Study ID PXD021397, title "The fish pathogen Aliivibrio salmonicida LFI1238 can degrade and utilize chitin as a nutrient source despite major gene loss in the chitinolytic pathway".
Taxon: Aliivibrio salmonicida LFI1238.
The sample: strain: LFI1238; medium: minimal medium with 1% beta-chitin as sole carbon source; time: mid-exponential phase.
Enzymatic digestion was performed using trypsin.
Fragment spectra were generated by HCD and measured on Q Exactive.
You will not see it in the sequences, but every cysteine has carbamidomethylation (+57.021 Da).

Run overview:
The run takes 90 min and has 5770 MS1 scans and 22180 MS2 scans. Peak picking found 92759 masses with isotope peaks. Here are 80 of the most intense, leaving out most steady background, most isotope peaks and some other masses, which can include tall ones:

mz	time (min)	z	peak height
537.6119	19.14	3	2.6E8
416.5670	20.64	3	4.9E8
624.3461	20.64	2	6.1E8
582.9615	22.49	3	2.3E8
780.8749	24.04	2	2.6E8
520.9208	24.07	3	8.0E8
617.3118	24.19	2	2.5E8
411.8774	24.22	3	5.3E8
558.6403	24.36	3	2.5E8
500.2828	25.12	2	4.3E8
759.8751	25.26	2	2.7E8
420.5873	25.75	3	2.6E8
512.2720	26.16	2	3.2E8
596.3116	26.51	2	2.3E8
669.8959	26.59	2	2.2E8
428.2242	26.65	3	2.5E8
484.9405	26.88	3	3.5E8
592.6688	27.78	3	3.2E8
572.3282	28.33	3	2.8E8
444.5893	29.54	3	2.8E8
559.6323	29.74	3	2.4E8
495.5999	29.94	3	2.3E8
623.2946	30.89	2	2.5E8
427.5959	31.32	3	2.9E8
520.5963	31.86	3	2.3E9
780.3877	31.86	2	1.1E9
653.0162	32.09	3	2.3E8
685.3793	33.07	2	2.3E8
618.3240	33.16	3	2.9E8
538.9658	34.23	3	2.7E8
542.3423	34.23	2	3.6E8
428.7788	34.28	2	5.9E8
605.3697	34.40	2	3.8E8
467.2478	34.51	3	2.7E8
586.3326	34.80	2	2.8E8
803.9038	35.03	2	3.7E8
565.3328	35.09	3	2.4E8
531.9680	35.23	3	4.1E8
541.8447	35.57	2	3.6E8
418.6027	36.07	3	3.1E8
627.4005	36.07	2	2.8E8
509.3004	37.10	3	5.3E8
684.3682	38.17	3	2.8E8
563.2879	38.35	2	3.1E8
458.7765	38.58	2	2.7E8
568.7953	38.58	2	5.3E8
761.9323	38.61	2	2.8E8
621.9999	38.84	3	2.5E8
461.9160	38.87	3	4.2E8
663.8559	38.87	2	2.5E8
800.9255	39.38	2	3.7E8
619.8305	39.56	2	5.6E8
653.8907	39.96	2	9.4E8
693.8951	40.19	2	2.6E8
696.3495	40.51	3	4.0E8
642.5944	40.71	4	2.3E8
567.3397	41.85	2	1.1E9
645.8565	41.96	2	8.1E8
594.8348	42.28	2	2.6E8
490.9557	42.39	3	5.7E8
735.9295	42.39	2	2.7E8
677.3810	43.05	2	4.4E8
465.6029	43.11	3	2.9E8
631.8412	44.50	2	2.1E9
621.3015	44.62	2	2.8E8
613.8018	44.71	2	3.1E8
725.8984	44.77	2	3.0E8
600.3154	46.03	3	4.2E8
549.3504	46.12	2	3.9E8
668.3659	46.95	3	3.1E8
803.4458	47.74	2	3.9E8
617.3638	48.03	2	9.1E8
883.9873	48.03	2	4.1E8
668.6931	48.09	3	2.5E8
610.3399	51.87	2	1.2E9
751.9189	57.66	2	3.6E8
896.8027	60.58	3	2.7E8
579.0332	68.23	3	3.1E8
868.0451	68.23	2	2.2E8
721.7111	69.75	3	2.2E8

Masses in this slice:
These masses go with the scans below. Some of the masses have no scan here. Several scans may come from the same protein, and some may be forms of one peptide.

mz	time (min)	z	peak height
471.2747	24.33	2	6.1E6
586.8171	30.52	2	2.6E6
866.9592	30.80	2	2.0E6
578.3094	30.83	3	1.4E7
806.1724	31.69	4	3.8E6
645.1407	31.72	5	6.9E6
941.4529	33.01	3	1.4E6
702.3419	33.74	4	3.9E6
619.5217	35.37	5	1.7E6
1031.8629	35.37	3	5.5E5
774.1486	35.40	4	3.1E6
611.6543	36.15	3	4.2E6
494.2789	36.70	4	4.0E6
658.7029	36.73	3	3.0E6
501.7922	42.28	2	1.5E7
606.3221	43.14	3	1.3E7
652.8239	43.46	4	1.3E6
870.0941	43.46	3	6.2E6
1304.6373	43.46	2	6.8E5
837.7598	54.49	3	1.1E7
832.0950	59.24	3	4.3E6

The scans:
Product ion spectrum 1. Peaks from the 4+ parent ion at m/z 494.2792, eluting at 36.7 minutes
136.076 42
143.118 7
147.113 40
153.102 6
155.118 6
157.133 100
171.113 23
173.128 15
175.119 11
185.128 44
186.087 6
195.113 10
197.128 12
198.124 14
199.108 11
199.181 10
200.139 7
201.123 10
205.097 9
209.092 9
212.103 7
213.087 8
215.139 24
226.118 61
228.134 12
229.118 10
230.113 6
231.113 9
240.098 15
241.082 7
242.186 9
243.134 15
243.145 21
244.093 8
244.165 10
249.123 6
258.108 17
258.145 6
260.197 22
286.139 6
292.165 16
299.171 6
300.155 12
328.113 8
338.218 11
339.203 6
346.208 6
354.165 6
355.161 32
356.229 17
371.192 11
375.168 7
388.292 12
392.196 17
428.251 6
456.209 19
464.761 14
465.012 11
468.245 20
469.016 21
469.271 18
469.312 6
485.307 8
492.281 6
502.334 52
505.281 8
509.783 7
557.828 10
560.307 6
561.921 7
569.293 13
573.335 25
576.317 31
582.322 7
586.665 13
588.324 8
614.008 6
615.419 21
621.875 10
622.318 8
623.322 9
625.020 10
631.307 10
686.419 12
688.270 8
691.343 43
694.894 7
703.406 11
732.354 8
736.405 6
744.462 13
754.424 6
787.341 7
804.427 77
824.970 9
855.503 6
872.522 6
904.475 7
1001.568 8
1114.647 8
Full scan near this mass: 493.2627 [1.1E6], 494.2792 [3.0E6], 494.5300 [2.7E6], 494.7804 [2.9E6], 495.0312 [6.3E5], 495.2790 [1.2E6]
Best match: TPQEIYKLEQEINKLK
Assignment confidence: 99%
Identified fragments:
ion	m/z
y4	502.33
imm Y	136.08
y1	147.11
int. PQE	355.16
a2	171.11
y2	260.20
y5	615.42
y15++++	469.02
int. PQEI	468.25
b4	456.21
y11+++	469.27
int. INK	356.23
y6	744.46
b5	569.29
y3	388.29
b2	199.11
y11++	703.41
int. QEI	371.19
y9++	557.83
int. PQEIY	631.31
y15+++	625.02
y10++	621.88
y2-H2O	242.19
y8	1001.57
y9	1114.65
y4-NH3	485.31
b6	732.35
y11-NH3++	694.89
y7	872.52
a3	299.17
y8-H2O++	492.28
int. INKL	469.31
y7-NH3++	428.25

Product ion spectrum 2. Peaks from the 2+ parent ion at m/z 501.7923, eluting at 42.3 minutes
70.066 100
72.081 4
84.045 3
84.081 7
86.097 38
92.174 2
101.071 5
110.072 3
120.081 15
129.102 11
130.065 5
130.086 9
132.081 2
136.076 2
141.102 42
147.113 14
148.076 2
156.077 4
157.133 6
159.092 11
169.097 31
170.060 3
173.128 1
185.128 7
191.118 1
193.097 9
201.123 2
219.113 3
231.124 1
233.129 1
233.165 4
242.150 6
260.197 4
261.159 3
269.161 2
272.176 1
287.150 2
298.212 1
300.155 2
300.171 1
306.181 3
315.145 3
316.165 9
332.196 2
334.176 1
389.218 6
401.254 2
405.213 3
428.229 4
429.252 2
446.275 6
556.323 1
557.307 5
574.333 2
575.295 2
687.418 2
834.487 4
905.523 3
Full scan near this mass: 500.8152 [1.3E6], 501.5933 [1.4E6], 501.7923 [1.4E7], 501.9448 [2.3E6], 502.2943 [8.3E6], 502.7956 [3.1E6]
Best match: PAFIQWLK
Assignment confidence: 99%
Identified fragments:
ion	m/z
imm P	70.07
a2	141.10
imm L/I	86.10
b2	169.10
imm F	120.08
y1	147.11
imm W	159.09
y1-H2O	129.10
b3	316.17
y1-NH3	130.09
imm K-NH3	84.08
y3	446.28
int. FIQ	389.22
int. IQ	242.15
b5	557.31
imm Q	101.07
int. FI-CO	233.17
int. IQW	428.23
y2	260.20
y6	834.49
int. FI	261.16
y7	905.52
imm Q-NH3	84.05
int. QW	315.15
int. AF	219.11
b4	429.25
y5	687.42
y4	574.33
a4	401.25
int. AFI	332.20
int. QW-CO	287.15
int. FIQW	575.30
y4-H2O	556.32
int. WL-CO	272.18
int. AF-CO	191.12
int. WL	300.17

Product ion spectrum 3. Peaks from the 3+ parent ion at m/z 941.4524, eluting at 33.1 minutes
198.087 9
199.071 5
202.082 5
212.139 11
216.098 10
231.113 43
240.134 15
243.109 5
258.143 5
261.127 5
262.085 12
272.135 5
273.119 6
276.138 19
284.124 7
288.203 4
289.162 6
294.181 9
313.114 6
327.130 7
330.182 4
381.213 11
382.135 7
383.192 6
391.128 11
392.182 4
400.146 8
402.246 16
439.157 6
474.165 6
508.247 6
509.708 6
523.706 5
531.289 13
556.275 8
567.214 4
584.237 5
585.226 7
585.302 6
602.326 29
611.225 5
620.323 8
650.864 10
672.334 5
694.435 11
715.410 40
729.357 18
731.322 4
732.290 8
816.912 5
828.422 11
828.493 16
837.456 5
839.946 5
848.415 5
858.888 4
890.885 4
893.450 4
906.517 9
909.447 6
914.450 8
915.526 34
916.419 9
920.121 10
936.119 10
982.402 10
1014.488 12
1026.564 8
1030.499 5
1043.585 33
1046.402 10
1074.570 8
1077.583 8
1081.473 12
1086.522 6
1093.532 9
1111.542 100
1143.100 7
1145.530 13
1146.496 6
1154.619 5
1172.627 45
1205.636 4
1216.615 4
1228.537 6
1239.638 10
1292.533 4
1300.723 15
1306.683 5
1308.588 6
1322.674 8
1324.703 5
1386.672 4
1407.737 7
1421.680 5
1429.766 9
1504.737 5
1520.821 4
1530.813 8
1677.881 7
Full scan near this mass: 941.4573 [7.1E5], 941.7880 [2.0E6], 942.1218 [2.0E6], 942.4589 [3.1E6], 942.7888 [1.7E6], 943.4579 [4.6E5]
Best match: M(ox)NEM(ox)HSQGVVFTEKEQSILAEINR
Assignment confidence: 99%
Identified fragments:
ion	m/z
y10	1172.63
y6	715.41
y8	915.53
y9	1043.59
y5	602.33
y3	402.25
y7	828.49
y11	1300.72
y4	531.29
b2	262.09
b10-CH4SO	1081.47
b3	391.13
precursor-CH4SO+++	920.12
b9-CH4SO	982.40
y11++	650.86
b9	1046.40
b2-CH4SO	198.09
y12	1429.77
y13	1530.81
y19++	1074.57
y9-NH3	1026.56
b3-CH4SO	327.13
y14	1677.88
y20++	1143.10
y5-NH3	585.30
b4-CH4SO	474.17
y2	289.16
int. SQG	273.12
b11-CH4SO	1228.54
b5-CH4SO	611.23
y10-H2O	1154.62
b9++	523.71
y2-NH3	272.14
y21++	1216.62
b11	1292.53

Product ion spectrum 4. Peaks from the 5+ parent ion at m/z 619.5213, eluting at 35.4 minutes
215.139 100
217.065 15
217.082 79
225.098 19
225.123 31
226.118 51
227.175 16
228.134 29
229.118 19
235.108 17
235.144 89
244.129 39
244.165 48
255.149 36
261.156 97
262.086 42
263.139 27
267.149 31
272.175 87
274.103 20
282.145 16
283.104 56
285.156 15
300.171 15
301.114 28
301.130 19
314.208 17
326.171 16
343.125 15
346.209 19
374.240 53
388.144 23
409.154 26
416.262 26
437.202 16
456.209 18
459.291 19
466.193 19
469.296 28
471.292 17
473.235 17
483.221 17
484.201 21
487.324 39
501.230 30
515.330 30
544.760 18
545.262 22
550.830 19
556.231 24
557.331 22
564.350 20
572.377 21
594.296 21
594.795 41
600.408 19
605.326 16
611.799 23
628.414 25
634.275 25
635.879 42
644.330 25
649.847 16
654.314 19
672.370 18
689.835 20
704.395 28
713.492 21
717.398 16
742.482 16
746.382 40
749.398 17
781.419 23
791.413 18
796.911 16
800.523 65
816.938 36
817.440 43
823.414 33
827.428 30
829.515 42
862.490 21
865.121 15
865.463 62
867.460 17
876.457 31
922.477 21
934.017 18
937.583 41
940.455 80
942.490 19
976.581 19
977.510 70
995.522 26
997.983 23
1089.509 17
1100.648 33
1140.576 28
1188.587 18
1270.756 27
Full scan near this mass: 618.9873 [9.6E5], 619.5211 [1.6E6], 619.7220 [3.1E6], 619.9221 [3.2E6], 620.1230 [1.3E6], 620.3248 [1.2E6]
Best match: ISEGNLSQDFHHSSNAVGIYHSLIILNK
Assignment confidence: 90%
Identified fragments:
ion	m/z
y2	261.16
y7	800.52
int. EGN-H2O	283.10
y3	374.24
y4++	244.17
y11++	635.88
y8	937.58
y4	487.32
y2-NH3	244.13
y9	1100.65
y22+++	827.43
b5	501.23
int. AVG	228.13
int. EGN	301.11
y8++	469.30
y11	1270.76
int. SEGN	388.14
b5-NH3	484.20
y6	713.49
int. SEG	274.10
y5	600.41
y9++	550.83
int. SLI	314.21
b5-H2O	483.22
a5	473.24
int. GNL	285.16
y23+++	865.12
Likely interfering peptide: M(ox)NFSAVILAAGK (2+), giving b2 262.09, y4 346.21, b3 409.15, y5 459.29, y6 572.38, y8 742.48, y9 829.52, y10 976.58

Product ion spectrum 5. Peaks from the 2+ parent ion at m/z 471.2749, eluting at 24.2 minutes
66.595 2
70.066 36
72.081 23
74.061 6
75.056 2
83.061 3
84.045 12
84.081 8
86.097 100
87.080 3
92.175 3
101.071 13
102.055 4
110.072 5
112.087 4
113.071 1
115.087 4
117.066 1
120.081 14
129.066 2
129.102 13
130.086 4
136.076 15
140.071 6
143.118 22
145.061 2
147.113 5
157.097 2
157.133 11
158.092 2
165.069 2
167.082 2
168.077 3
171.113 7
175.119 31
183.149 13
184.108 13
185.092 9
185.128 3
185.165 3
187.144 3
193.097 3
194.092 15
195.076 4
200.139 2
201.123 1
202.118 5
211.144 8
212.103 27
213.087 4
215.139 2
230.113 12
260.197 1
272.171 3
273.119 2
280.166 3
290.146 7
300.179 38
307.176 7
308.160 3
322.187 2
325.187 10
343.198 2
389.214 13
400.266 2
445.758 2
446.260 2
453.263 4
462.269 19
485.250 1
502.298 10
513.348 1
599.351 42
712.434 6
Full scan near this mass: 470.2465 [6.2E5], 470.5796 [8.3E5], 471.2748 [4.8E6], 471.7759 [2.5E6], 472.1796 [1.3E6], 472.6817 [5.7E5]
Best match: QTLPLVDR
Assignment confidence: 99%
Identified fragments:
ion	m/z
imm L/I	86.10
y5	599.35
y5++	300.18
imm P	70.07
y1	175.12
b2-H2O	212.10
imm V	72.08
precursor-H2O++	462.27
int. LP-CO	183.15
a1	101.07
y3	389.21
b2	230.11
imm Q-NH3	84.05
y4	502.30
b3-H2O	325.19
int. LP	211.14
y2	290.15
y6	712.43
imm T	74.06
a2	202.12
b2-NH3	213.09
imm R-NH3	112.09
int. TL-CO	187.14
y1-NH3	158.09
b3	343.20
int. TL	215.14
y2-NH3	273.12

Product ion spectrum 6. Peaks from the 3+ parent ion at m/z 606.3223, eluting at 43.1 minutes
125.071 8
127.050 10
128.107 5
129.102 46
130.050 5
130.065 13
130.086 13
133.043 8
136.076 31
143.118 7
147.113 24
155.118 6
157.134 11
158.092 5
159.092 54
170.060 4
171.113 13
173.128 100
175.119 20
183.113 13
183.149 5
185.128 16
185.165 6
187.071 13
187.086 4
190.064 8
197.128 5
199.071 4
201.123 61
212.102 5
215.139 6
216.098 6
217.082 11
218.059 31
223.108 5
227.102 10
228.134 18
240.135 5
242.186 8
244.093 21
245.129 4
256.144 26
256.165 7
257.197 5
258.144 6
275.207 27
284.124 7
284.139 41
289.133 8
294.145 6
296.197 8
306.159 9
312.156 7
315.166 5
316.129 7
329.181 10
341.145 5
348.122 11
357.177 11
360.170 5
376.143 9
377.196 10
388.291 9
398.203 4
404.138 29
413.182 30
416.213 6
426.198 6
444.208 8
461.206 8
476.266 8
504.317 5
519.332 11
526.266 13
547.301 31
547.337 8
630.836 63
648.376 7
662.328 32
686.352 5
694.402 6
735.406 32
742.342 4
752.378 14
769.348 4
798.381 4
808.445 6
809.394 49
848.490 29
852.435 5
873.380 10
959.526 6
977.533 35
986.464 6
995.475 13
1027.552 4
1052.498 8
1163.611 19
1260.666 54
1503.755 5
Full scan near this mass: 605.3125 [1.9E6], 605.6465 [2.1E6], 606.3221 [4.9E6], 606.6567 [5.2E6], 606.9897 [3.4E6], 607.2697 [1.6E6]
Best match: ISLGGEPWELSEMIKK
Assignment confidence: 99%
Identified fragments:
ion	m/z
a2	173.13
y10++	630.84
b2	201.12
y10	1260.67
imm W	159.09
y1-H2O	129.10
int. PW	284.14
y8	977.53
y6	735.41
int. EPW	413.18
y7	848.49
y2	275.21
int. PW-CO	256.14
y1	147.11
int. GGE	244.09
y9	1163.61
int. LGG	228.13
y13++	752.38
int. LG	171.11
b2-H2O	183.11
int. GE	187.07
y1-NH3	130.09
int. PWEL	526.27
int. LGGE	357.18
int. SE	217.08
y4	519.33
int. SEM	348.12
int. EP	227.10
y3	388.29
b3-H2O	296.20
int. LSEM	461.21
int. IK	242.19
y5	648.38
int. GEP	284.12
int. LG-CO	143.12
int. WE	316.13
int. SLG	258.14
y8-H2O	959.53
y2-H2O	257.20
y13	1503.76
y15++	852.44
y11-H2O++	686.35
int. GGEP	341.15
int. SLG-H2O	240.14
int. SLGG	315.17
int. PWELSE	742.34
int. SE-H2O	199.07

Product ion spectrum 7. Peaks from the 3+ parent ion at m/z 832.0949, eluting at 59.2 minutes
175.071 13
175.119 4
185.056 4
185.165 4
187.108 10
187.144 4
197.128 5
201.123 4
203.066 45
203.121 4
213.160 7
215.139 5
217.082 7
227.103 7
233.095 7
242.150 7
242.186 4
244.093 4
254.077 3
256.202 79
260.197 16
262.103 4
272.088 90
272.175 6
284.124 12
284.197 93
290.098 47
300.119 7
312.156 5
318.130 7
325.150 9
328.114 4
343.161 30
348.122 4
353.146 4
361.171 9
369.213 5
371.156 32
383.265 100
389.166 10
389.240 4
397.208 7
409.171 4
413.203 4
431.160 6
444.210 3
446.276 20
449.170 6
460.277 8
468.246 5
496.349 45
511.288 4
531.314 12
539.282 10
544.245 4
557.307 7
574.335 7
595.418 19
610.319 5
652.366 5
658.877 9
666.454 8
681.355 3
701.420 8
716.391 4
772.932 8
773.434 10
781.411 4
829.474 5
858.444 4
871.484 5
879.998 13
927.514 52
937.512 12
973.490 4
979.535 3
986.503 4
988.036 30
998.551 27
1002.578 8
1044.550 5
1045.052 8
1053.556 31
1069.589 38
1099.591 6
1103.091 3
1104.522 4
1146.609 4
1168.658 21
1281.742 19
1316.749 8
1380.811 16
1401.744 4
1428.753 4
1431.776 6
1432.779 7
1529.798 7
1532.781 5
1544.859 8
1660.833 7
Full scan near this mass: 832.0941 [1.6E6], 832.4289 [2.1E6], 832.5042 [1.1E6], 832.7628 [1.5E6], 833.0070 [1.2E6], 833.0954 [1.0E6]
Compared with scan 2, the neutral mass is about 1491.69 Da heavier. Shared peaks include that scan's y2, y3 and y4.
Best match: SDSVMTDTILDSARPAFIQWLK
Assignment confidence: 99%
Identified fragments:
ion	m/z
b3-H2O	272.09
b3	290.10
b2	203.07
b4-H2O	371.16
y18++	1053.56
y17++	988.04
y3	446.28
y2	260.20
a2	175.07
y15++	880.00
y16++	937.51
b4	389.17
y13++ 13C	773.43
a4	361.17
y11++	658.88
y18-NH3++	1045.05
y13	1544.86
y8	1002.58
y11	1316.75
y13++	772.93
int. TDT	318.13
y12 13C	1432.78
y4	574.34
y4-NH3	557.31
int. TDT-H2O	300.12
y12	1431.78
int. MTDT	449.17
y18-H2O++	1044.55
y14++	829.47
y15-NH3++	871.48
y12++	716.39
b2-H2O	185.06
y20++	1146.61
a3	262.10
int. MTD	348.12
y2-H2O	242.19
y19++	1103.09

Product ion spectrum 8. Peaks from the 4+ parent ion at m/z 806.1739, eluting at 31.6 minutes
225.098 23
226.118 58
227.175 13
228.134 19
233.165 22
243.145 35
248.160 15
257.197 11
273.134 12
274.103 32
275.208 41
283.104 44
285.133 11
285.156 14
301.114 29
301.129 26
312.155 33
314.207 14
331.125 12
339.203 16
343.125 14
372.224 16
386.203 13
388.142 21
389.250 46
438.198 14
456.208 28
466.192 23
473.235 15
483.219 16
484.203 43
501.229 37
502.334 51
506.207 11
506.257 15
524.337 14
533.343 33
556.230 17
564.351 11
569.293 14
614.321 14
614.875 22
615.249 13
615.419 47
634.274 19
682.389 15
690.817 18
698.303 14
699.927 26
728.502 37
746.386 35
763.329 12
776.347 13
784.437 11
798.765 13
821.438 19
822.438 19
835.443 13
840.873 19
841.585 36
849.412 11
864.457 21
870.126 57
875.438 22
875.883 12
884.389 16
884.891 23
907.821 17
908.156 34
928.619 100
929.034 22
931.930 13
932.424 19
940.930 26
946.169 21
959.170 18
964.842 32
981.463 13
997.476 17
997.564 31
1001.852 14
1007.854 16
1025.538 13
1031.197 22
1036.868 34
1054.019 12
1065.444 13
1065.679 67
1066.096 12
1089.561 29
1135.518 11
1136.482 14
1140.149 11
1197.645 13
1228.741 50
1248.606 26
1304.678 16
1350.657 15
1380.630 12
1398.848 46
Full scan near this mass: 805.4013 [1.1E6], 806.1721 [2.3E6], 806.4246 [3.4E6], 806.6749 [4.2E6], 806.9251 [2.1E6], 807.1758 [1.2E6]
Against scan 4, the neutral mass is about 128.10 Da heavier. The peaks in common include that scan's b5. Moved by the same mass: scan 4's y2 to 389.25 (y3 here), y3 to 502.33 (y4 here), y4 to 615.42 (y5 here), y5 to 728.50 (y6 here), y6 to 841.59 (y7 here).
Best match: ISEGNLSQDFHHSSNAVGIYHSLIILNKK
Assignment confidence: 99%
Identified fragments:
ion	m/z
y8	928.62
y9	1065.68
y23+++	870.13
y4	502.33
y10	1228.74
y5	615.42
y3	389.25
y12	1398.85
int. EGN-H2O	283.10
b5-NH3	484.20
y2	275.21
y6	728.50
b5	501.23
y7	841.59
int. NK	243.15
y24+++ 13C	908.16
y28+++	1036.87
y9++	533.34
b3-H2O	312.16
y26+++	964.84
int. SEG	274.10
y18++	997.56
int. EGN	301.11
y12++	699.93
b18++	940.93
int. YH	301.13
int. HS	225.10
y17++	929.03
y10++	614.88
int. NL	228.13
b18-NH3++	932.42
y24+++	907.82
b19++	997.48
y3-NH3	372.22
b5-H2O	483.22
y23++	1304.68
y27+++	1007.85
a5	473.24
y9-H2O++	524.34
b6	614.32
int. SLI	314.21
int. GNL	285.16
int. LI	227.18
b18-H2O++	931.93
y19++	1066.10
int. SQD	331.13
int. YH-CO	273.13
int. FH	285.13
y2-H2O	257.20

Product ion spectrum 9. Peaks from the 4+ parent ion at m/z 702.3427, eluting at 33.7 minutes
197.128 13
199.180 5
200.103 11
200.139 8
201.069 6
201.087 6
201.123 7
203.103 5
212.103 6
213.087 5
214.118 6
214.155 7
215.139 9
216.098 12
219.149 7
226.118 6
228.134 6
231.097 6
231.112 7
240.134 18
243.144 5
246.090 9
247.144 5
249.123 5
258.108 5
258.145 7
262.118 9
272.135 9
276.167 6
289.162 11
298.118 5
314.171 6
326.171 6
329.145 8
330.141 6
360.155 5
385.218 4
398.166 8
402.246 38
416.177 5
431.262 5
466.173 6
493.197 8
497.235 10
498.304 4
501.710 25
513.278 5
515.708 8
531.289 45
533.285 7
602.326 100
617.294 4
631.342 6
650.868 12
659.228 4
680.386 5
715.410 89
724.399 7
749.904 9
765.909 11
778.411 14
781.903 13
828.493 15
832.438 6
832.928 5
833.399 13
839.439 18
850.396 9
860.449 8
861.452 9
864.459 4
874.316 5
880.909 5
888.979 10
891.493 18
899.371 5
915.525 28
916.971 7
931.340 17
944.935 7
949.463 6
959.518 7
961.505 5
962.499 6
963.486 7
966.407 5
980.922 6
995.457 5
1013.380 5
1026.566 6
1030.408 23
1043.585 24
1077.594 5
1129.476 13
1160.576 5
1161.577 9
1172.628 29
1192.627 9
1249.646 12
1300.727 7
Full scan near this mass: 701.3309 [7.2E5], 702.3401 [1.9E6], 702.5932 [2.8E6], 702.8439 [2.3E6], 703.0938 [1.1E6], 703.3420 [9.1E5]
Against scan 3, this peptide measures about 15.99 Da lighter. The peaks in common include that scan's y5, y6, y7, y8, y9, y10, y11 and y11++. Shifted by that mass, divided by the ion's charge: that scan's b2 to 246.09, b9 to 1030.41, b9++ to 515.71.
Best match: MNEM(ox)HSQGVVFTEKEQSILAEINR
Assignment confidence: 90%
Alternatives: M(ox)NEMHSQGVVFTEKEQSILAEINR, 10%
The fragments leave the site open.
Identified fragments (top candidate):
ion	m/z
y5	602.33
y6	715.41
y4	531.29
y3	402.25
y10	1172.63
y8	915.53
y9	1043.59
b9	1030.41
y14++	839.44
int. EK-H2O	240.13
b8	931.34
y7	828.49
b10	1129.48
int. SQ	216.10
y11++	650.87
y2	289.16
y13++	765.91
y15++	888.98
y2-NH3	272.14
b2	246.09
int. IN-CO	200.14
b9++	515.71
int. EK	258.15
y11	1300.73
int. VF-CO	219.15
int. SI	201.12
int. FT-H2O	231.11
b8++	466.17
int. AE	201.09
y9-NH3	1026.57
int. LAE	314.17
int. TE	231.10
int. IN	228.13
b17-H2O++	980.92
int. EQ	258.11
int. TE-H2O	213.09
y4-H2O	513.28
int. VF	247.14
b7	874.32
b9-CH4SO	966.41
int. TE-CO	203.10
b9-NH3	1013.38
int. FT	249.12
b5	659.23
y3-NH3	385.22

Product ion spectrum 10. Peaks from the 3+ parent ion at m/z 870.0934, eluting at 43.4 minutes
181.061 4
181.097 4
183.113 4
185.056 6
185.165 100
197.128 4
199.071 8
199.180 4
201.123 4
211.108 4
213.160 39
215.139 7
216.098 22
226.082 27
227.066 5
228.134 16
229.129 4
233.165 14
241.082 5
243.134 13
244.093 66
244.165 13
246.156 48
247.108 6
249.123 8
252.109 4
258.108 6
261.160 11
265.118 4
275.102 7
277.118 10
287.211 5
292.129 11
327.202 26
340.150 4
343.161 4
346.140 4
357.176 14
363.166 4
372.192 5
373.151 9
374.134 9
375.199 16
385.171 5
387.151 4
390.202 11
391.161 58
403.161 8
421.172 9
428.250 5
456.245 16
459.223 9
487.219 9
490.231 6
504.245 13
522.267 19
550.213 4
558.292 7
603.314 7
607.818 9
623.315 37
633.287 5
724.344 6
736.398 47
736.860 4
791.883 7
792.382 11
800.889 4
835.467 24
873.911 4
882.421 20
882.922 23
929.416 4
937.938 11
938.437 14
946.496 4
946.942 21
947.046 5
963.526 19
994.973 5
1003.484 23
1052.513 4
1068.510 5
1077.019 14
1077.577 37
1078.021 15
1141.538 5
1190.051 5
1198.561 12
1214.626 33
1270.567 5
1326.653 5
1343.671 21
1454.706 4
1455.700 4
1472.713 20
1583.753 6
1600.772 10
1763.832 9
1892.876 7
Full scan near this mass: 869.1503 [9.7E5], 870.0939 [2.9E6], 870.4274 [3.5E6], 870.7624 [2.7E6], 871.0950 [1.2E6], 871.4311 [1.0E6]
Best match: VINEFIEYQEEHNQVLTFEAR
Assignment confidence: 99%
Identified fragments:
ion	m/z
a2	185.17
int. NE	244.09
int. NEF	391.16
y2	246.16
y6	736.40
b2	213.16
y5	623.32
y9	1077.58
y10	1214.63
int. NE-H2O	226.08
b3	327.20
y7	835.47
y16++	1003.48
y14++ 13C	882.92
int. NE-CO	216.10
y15++	946.94
y11	1343.67
y12	1472.71
y14++	882.42
y4	522.27
y8	963.53
int. IN	228.13
y3	375.20
b4	456.25
int. FI-CO	233.17
y17++	1077.02
y15-NH3++	938.44
int. INE	357.18
int. IE	243.13
int. INEF	504.25
y19++	1198.56
int. EFI	390.20
int. YQ	292.13
int. FI	261.16
y13-NH3++	792.38
y15-H2O++	937.94
int. EF	277.12
y13	1600.77
y10++	607.82
int. EYQ	421.17
int. NEF-H2O	373.15
y14	1763.83
int. EYQ-H2O	403.16
int. TF	249.12
y13-H2O++	791.88
y15	1892.88
int. LT	215.14
b5	603.31
int. QE	258.11
y13-NH3	1583.75
y19-NH3++	1190.05
a4	428.25
y16-NH3++	994.97
y17-NH3++	1068.51
y18++	1141.54
int. EFI-H2O	372.19
y11-NH3	1326.65
y14-NH3++	873.91
y13++	800.89
y8-NH3	946.50
y2-NH3	229.13
y12-H2O 13C	1455.70
y12++	736.86
int. HN	252.11
int. EYQE	550.21
int. QEE	387.15
int. LT-H2O	197.13
y12-H2O	1454.71

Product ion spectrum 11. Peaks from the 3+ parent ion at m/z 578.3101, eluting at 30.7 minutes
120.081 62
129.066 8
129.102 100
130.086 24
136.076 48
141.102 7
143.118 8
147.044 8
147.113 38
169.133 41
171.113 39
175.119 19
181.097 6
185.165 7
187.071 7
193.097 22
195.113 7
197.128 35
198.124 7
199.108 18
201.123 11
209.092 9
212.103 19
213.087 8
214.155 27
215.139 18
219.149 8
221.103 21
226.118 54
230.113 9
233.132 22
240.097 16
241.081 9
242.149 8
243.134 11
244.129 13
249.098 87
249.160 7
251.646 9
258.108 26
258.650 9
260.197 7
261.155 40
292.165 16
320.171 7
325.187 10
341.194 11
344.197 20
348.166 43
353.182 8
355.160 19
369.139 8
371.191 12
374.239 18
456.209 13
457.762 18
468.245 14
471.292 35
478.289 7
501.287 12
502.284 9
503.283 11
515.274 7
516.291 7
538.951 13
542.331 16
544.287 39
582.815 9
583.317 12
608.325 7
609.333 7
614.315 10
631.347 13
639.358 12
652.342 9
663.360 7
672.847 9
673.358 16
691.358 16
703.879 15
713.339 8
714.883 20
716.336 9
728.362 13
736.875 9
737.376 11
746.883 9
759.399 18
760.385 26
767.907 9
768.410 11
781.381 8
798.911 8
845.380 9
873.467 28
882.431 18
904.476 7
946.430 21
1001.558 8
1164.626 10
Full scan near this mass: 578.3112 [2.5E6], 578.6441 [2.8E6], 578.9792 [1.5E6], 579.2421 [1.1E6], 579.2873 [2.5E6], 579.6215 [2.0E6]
Compared with scan 1, this peptide measures about 241.18 Da lighter. Shared peaks include scan 1's b2, b4 and y1. Shifted by that mass: scan 1's y4 to 261.16 (y2 here), y5 to 374.24 (y3 here), y6 to 503.28 (y4 here), y7 to 631.35 (y5 here), y8 to 760.39 (y6 here).
Best match: TPQEIYKLEQEINK
Assignment confidence: 99%
Identified fragments:
ion	m/z
y1-H2O	129.10
imm Y	136.08
y2	261.16
a2	171.11
y1	147.11
y7	873.47
y6	760.39
y1-NH3	130.09
int. PQE	355.16
y12-NH3++	759.40
b2	199.11
y3	374.24
y11++	703.88
int. PQEI	468.25
y2-NH3	244.13
y5	631.35
b4	456.21
int. QEI	371.19
y8++	501.29
y9++ 13C	583.32
y10++	639.36
y4	503.28
y12++ 13C	768.41
y5-NH3	614.32
y9	1164.63
y9++	582.82
y12++	767.91
int. QEI-H2O	353.18
y8	1001.56
b2-H2O	181.10

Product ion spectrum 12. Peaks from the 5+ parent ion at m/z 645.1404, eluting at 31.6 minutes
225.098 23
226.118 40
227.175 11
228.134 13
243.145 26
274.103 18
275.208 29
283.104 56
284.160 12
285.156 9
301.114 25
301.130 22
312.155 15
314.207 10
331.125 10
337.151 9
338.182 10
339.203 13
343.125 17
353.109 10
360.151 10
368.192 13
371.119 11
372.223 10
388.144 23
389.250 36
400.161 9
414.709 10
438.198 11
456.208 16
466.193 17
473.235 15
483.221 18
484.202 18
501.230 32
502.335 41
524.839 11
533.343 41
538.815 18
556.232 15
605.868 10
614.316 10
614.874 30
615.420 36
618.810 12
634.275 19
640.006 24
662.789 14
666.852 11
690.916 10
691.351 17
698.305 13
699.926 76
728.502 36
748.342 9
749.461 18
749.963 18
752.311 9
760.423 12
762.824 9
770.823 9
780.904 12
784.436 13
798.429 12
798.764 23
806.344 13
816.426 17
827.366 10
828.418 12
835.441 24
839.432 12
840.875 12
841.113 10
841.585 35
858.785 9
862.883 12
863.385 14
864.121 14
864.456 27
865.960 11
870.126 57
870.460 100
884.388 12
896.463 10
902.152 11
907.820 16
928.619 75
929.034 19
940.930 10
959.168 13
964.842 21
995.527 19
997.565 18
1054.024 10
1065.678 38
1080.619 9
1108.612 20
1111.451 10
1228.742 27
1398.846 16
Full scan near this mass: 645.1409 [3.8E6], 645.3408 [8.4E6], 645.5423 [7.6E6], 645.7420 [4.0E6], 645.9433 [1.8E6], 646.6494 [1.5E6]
Same neutral mass as scan 8, in a different charge state and at about the same time. Recurring here: that scan's y10++, y12, y12++, y17++, y18++, y23+++, y24+++ and y26+++.
Best match: ISEGNLSQDFHHSSNAVGIYHSLIILNKK
Assignment confidence: 99%
Identified fragments:
ion	m/z
y23+++ 13C	870.46
y12++	699.93
y8	928.62
y23+++	870.13
int. EGN-H2O	283.10
y9++	533.34
y4	502.34
y9	1065.68
y5	615.42
y3	389.25
y6	728.50
y7	841.59
b5	501.23
y10++	614.87
y2	275.21
y10	1228.74
int. NK	243.15
int. EGN	301.11
int. SEGN	388.14
y21+++ 13C	798.76
int. HS	225.10
int. YH	301.13
y26+++	964.84
y17++	929.03
y13++ 13C	749.96
y18++	997.57
b5-NH3	484.20
int. SEG	274.10
b5-H2O	483.22
y13++	749.46
y12	1398.85
y24+++	907.82
a5	473.24
b3-H2O	312.16
b16++ 13C	863.39
int. NL	228.13
y21+++	798.43
b16++	862.88
int. LI	227.18
b18++	940.93
b15++	827.37
y10-H2O++	605.87
int. SSNA	360.15
int. SQD	331.13
int. SLI	314.21
y12-H2O++	690.92
y3-NH3	372.22
y22+++	841.11
int. HSL	338.18
b6	614.32
int. GNL	285.16
int. DFH	400.16

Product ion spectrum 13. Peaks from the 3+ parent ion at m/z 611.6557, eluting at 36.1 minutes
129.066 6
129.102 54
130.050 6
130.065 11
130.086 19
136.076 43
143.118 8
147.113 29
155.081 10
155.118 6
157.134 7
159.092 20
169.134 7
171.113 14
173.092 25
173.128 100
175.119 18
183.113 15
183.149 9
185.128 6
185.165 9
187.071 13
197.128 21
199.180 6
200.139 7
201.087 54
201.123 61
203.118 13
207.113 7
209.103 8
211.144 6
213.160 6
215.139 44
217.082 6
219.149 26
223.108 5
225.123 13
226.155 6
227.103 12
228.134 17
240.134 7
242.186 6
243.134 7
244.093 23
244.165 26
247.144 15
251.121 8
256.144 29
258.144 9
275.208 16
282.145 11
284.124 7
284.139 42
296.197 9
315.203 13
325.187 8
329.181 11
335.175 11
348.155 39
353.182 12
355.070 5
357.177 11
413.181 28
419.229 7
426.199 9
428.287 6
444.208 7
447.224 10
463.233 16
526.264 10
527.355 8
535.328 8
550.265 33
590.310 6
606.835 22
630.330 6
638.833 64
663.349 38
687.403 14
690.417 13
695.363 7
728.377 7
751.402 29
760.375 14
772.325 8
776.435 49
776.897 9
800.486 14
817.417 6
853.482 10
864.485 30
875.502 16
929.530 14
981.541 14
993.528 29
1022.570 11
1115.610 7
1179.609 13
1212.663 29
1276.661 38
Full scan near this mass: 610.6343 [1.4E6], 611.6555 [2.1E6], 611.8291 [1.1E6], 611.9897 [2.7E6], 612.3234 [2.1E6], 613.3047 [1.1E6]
Compared with scan 6, the neutral mass is about 16.00 Da heavier. Recurring here: that scan's b2, y1 and y2. Moved by the same mass: that scan's y4 to 535.33, y6 to 751.40, y7 to 864.49, y8 to 993.53, y9 to 1179.61.
Best match: ISLGGEPWELSEM(ox)IKK
Assignment confidence: 99%
Identified fragments:
ion	m/z
a2	173.13
y10++	638.83
b2	201.12
y1-H2O	129.10
y10	1276.66
y7	864.49
y10-CH4SO	1212.66
y6	751.40
y1	147.11
y8	993.53
int. EPW	413.18
int. GGE	244.09
y10-CH4SO++	606.84
imm W	159.09
y1-NH3	130.09
int. LGG	228.13
y2	275.21
b2-H2O	183.11
y13++	760.38
y8-CH4SO	929.53
y7-CH4SO	800.49
y6-CH4SO	687.40
y9	1179.61
int. LGGE	357.18
int. PWEL	526.26
b3-H2O	296.20
int. SLG	258.14
y4	535.33
int. GEP	284.12
y9-CH4SO	1115.61
int. SLG-H2O	240.13
y13-CH4SO++	728.38
y9++	590.31
Likely interfering peptide: AEFVIISGAGMK (2+), giving b2 201.09, y3 335.18, b3 348.16, b4 447.22, y5 463.23, y6 550.27, y7 663.35, y8 776.44, y9 875.50, y10 1022.57

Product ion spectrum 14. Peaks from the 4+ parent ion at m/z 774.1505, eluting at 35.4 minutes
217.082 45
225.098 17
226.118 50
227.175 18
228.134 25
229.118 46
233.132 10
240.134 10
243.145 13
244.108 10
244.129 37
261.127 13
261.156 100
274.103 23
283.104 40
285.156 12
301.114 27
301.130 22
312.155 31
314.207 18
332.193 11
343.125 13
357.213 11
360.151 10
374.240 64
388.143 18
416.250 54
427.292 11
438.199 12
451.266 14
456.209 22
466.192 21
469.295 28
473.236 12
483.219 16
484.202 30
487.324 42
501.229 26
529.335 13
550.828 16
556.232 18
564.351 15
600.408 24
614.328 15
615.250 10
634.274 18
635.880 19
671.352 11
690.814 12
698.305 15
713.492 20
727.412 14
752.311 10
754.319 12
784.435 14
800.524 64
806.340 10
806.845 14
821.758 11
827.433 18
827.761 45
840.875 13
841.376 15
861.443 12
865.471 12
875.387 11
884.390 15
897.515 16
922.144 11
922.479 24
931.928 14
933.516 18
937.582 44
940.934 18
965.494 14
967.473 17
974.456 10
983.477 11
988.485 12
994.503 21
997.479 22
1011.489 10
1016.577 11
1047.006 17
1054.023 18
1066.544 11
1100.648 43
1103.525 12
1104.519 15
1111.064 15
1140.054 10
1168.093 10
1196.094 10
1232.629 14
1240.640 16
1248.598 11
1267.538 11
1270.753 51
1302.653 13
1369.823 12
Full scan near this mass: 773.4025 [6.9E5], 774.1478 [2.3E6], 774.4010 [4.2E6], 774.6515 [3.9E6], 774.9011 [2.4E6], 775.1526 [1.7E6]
Same neutral mass as scan 4, in a different charge state and at about the same time. Shared peaks include scan 4's y7, y8, y8++, y9, y9++, y11, y11++ and y22+++.
Best match: ISEGNLSQDFHHSSNAVGIYHSLIILNK
Assignment confidence: 99%
Identified fragments:
ion	m/z
y2	261.16
y7	800.52
y3	374.24
y11	1270.75
y22+++ 13C	827.76
y8	937.58
y9	1100.65
y4	487.32
int. EGN-H2O	283.10
y2-NH3	244.13
b3-H2O	312.16
b5-NH3	484.20
y8++	469.30
int. EGN	301.11
b5	501.23
int. AVG	228.13
y5	600.41
y25+++ 13C	922.48
int. SEG	274.10
b19++	997.48
y6	713.49
y11++	635.88
y17++	933.52
y22+++	827.43
int. SLI	314.21
b18++	940.93
y9++	550.83
y22++	1240.64
b5-H2O	483.22
b18-H2O++	931.93
int. HSLI	451.27
y2-H2O	243.15
a5	473.24
y12	1369.82
int. GNL	285.16
y3-NH3	357.21
int. SLII	427.29
y25+++	922.14
int. SSNA	360.15

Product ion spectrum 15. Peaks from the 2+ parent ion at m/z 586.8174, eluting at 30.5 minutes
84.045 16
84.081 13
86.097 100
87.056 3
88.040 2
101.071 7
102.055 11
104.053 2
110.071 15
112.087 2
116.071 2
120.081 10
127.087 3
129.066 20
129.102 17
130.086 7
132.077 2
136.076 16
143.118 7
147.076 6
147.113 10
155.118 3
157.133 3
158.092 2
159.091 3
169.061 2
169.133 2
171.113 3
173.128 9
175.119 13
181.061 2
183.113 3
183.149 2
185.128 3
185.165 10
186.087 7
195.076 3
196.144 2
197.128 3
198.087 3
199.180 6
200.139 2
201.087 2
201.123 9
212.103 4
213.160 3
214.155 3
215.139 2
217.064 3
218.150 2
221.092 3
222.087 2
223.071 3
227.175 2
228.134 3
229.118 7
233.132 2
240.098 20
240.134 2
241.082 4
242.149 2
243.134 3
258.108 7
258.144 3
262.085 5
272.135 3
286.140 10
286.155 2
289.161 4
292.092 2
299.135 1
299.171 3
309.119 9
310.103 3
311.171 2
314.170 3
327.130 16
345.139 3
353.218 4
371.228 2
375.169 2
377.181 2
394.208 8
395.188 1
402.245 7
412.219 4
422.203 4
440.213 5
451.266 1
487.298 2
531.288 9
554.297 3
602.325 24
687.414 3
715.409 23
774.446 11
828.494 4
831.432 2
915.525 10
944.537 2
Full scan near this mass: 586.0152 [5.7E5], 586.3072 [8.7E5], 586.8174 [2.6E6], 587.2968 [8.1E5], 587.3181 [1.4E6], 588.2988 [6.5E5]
Relative to scan 9, this peptide measures about 1633.72 Da lighter. Recurring here: that scan's y2, y3, y4, y5, y6, y7 and y8.
Best match: EQSILAEINR
Assignment confidence: 99%
Identified fragments:
ion	m/z
imm L/I	86.10
y5	602.33
y6	715.41
b2-H2O	240.10
b3-H2O	327.13
imm E-H2O	84.05
y1	175.12
a1	102.06
y8	915.53
int. SI	201.12
int. SI-CO	173.13
y4	531.29
imm Q	101.07
b2	258.11
y3	402.25
int. IL-CO	199.18
b4-H2O	440.21
b2-NH3	241.08
y2	289.16
y7	828.49
int. LA	185.13
int. LA-CO	157.13
y2-NH3	272.14
int. SI-H2O	183.11
int. LAE	314.17
int. EI	243.13
b3	345.14
imm N	87.06
int. IN	228.13
int. IL	227.18
int. EI-CO	215.14
y1-NH3	158.09
imm R-NH3	112.09
int. IN-CO	200.14
int. AE	201.09

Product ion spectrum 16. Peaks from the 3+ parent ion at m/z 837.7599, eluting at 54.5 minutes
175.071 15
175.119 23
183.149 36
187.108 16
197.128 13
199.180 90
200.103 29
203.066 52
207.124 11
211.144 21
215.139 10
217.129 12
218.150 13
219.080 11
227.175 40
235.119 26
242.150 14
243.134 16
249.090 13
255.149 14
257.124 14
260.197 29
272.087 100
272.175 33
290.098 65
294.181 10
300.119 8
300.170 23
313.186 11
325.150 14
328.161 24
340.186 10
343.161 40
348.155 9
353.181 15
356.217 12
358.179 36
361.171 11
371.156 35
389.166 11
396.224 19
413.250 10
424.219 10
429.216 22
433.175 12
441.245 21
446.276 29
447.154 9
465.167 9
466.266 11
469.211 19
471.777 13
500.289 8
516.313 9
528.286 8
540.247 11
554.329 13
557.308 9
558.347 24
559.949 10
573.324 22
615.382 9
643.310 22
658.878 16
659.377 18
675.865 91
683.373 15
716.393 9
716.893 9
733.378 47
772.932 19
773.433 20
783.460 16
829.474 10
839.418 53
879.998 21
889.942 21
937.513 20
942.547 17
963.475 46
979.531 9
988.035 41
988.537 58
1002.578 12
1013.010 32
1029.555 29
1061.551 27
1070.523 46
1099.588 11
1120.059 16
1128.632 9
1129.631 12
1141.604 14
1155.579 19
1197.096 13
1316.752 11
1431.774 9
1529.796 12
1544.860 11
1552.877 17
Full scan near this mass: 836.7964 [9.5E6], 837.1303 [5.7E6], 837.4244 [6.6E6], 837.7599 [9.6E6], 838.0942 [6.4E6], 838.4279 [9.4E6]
Best match: SDSVM(ox)TDTILDSARPAFIQWLK via the M+1 peak
Assignment confidence: 99%
Identified fragments:
ion	m/z
b3-H2O	272.09
b3	290.10
y17++ 13C	988.54
b2	203.07
y17++	988.04
b4-H2O	371.16
y18-CH4SO++	1029.56
y3	446.28
y2	260.20
y18++	1061.55
y15++	880.00
y16++	937.51
y13++ 13C	773.43
y13++	772.93
y11++ 13C	659.38
y11++	658.88
a2	175.07
y8	1002.58
y13	1544.86
b4	389.17
a4	361.17
y11	1316.75
y14++	829.47
y12	1431.77
y17-NH3++	979.53
int. M(ox)TDT	465.17
y4-NH3	557.31
y12++ 13C	716.89
y12++	716.39

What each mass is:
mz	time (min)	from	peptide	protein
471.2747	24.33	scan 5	QTLPLVDR	Methyl-accepting chemotaxis protein (B6EMD7)
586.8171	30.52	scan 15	EQSILAEINR	Methyl-accepting chemotaxis protein (B6EMD7)
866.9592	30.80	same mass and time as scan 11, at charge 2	TPQEIYKLEQEINK	Methyl-accepting chemotaxis protein (B6EMD7)
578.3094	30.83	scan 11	TPQEIYKLEQEINK	Methyl-accepting chemotaxis protein (B6EMD7)
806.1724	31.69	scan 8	ISEGNLSQDFHHSSNAVGIYHSLIILNKK	Methyl-accepting chemotaxis protein (B6EMD7)
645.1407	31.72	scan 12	ISEGNLSQDFHHSSNAVGIYHSLIILNKK	Methyl-accepting chemotaxis protein (B6EMD7)
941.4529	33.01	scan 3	M(ox)NEM(ox)HSQGVVFTEKEQSILAEINR	Methyl-accepting chemotaxis protein (B6EMD7)
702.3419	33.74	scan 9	MNEM(ox)HSQGVVFTEKEQSILAEINR (site uncertain)	Methyl-accepting chemotaxis protein (B6EMD7)
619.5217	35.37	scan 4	ISEGNLSQDFHHSSNAVGIYHSLIILNK	Methyl-accepting chemotaxis protein (B6EMD7)
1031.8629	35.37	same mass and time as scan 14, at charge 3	ISEGNLSQDFHHSSNAVGIYHSLIILNK	Methyl-accepting chemotaxis protein (B6EMD7)
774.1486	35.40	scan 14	ISEGNLSQDFHHSSNAVGIYHSLIILNK	Methyl-accepting chemotaxis protein (B6EMD7)
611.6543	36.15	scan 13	ISLGGEPWELSEM(ox)IKK	Methyl-accepting chemotaxis protein (B6EMD7)
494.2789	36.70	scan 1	TPQEIYKLEQEINKLK	Methyl-accepting chemotaxis protein (B6EMD7)
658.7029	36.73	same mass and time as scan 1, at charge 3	TPQEIYKLEQEINKLK	Methyl-accepting chemotaxis protein (B6EMD7)
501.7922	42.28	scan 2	PAFIQWLK	Methyl-accepting chemotaxis protein (B6EMD7)
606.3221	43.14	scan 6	ISLGGEPWELSEMIKK	Methyl-accepting chemotaxis protein (B6EMD7)
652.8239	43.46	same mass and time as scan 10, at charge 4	VINEFIEYQEEHNQVLTFEAR	Methyl-accepting chemotaxis protein (B6EMD7)
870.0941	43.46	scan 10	VINEFIEYQEEHNQVLTFEAR	Methyl-accepting chemotaxis protein (B6EMD7)
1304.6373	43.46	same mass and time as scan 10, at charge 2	VINEFIEYQEEHNQVLTFEAR	Methyl-accepting chemotaxis protein (B6EMD7)
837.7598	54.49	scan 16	SDSVM(ox)TDTILDSARPAFIQWLK via the M+1 peak	Methyl-accepting chemotaxis protein (B6EMD7)
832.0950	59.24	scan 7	SDSVMTDTILDSARPAFIQWLK	Methyl-accepting chemotaxis protein (B6EMD7)

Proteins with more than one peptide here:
- Scans 1, 2, 3, 4, 5, 6, 7, 8, 9, 10, 11, 12, 13, 14, 15 and 16: 11 peptides of Methyl-accepting chemotaxis protein (VSAL_I1636, B6EMD7). These scans cover residues 78-93, 103-126, 130-137, 144-186 and 220-264 of its 547 residues.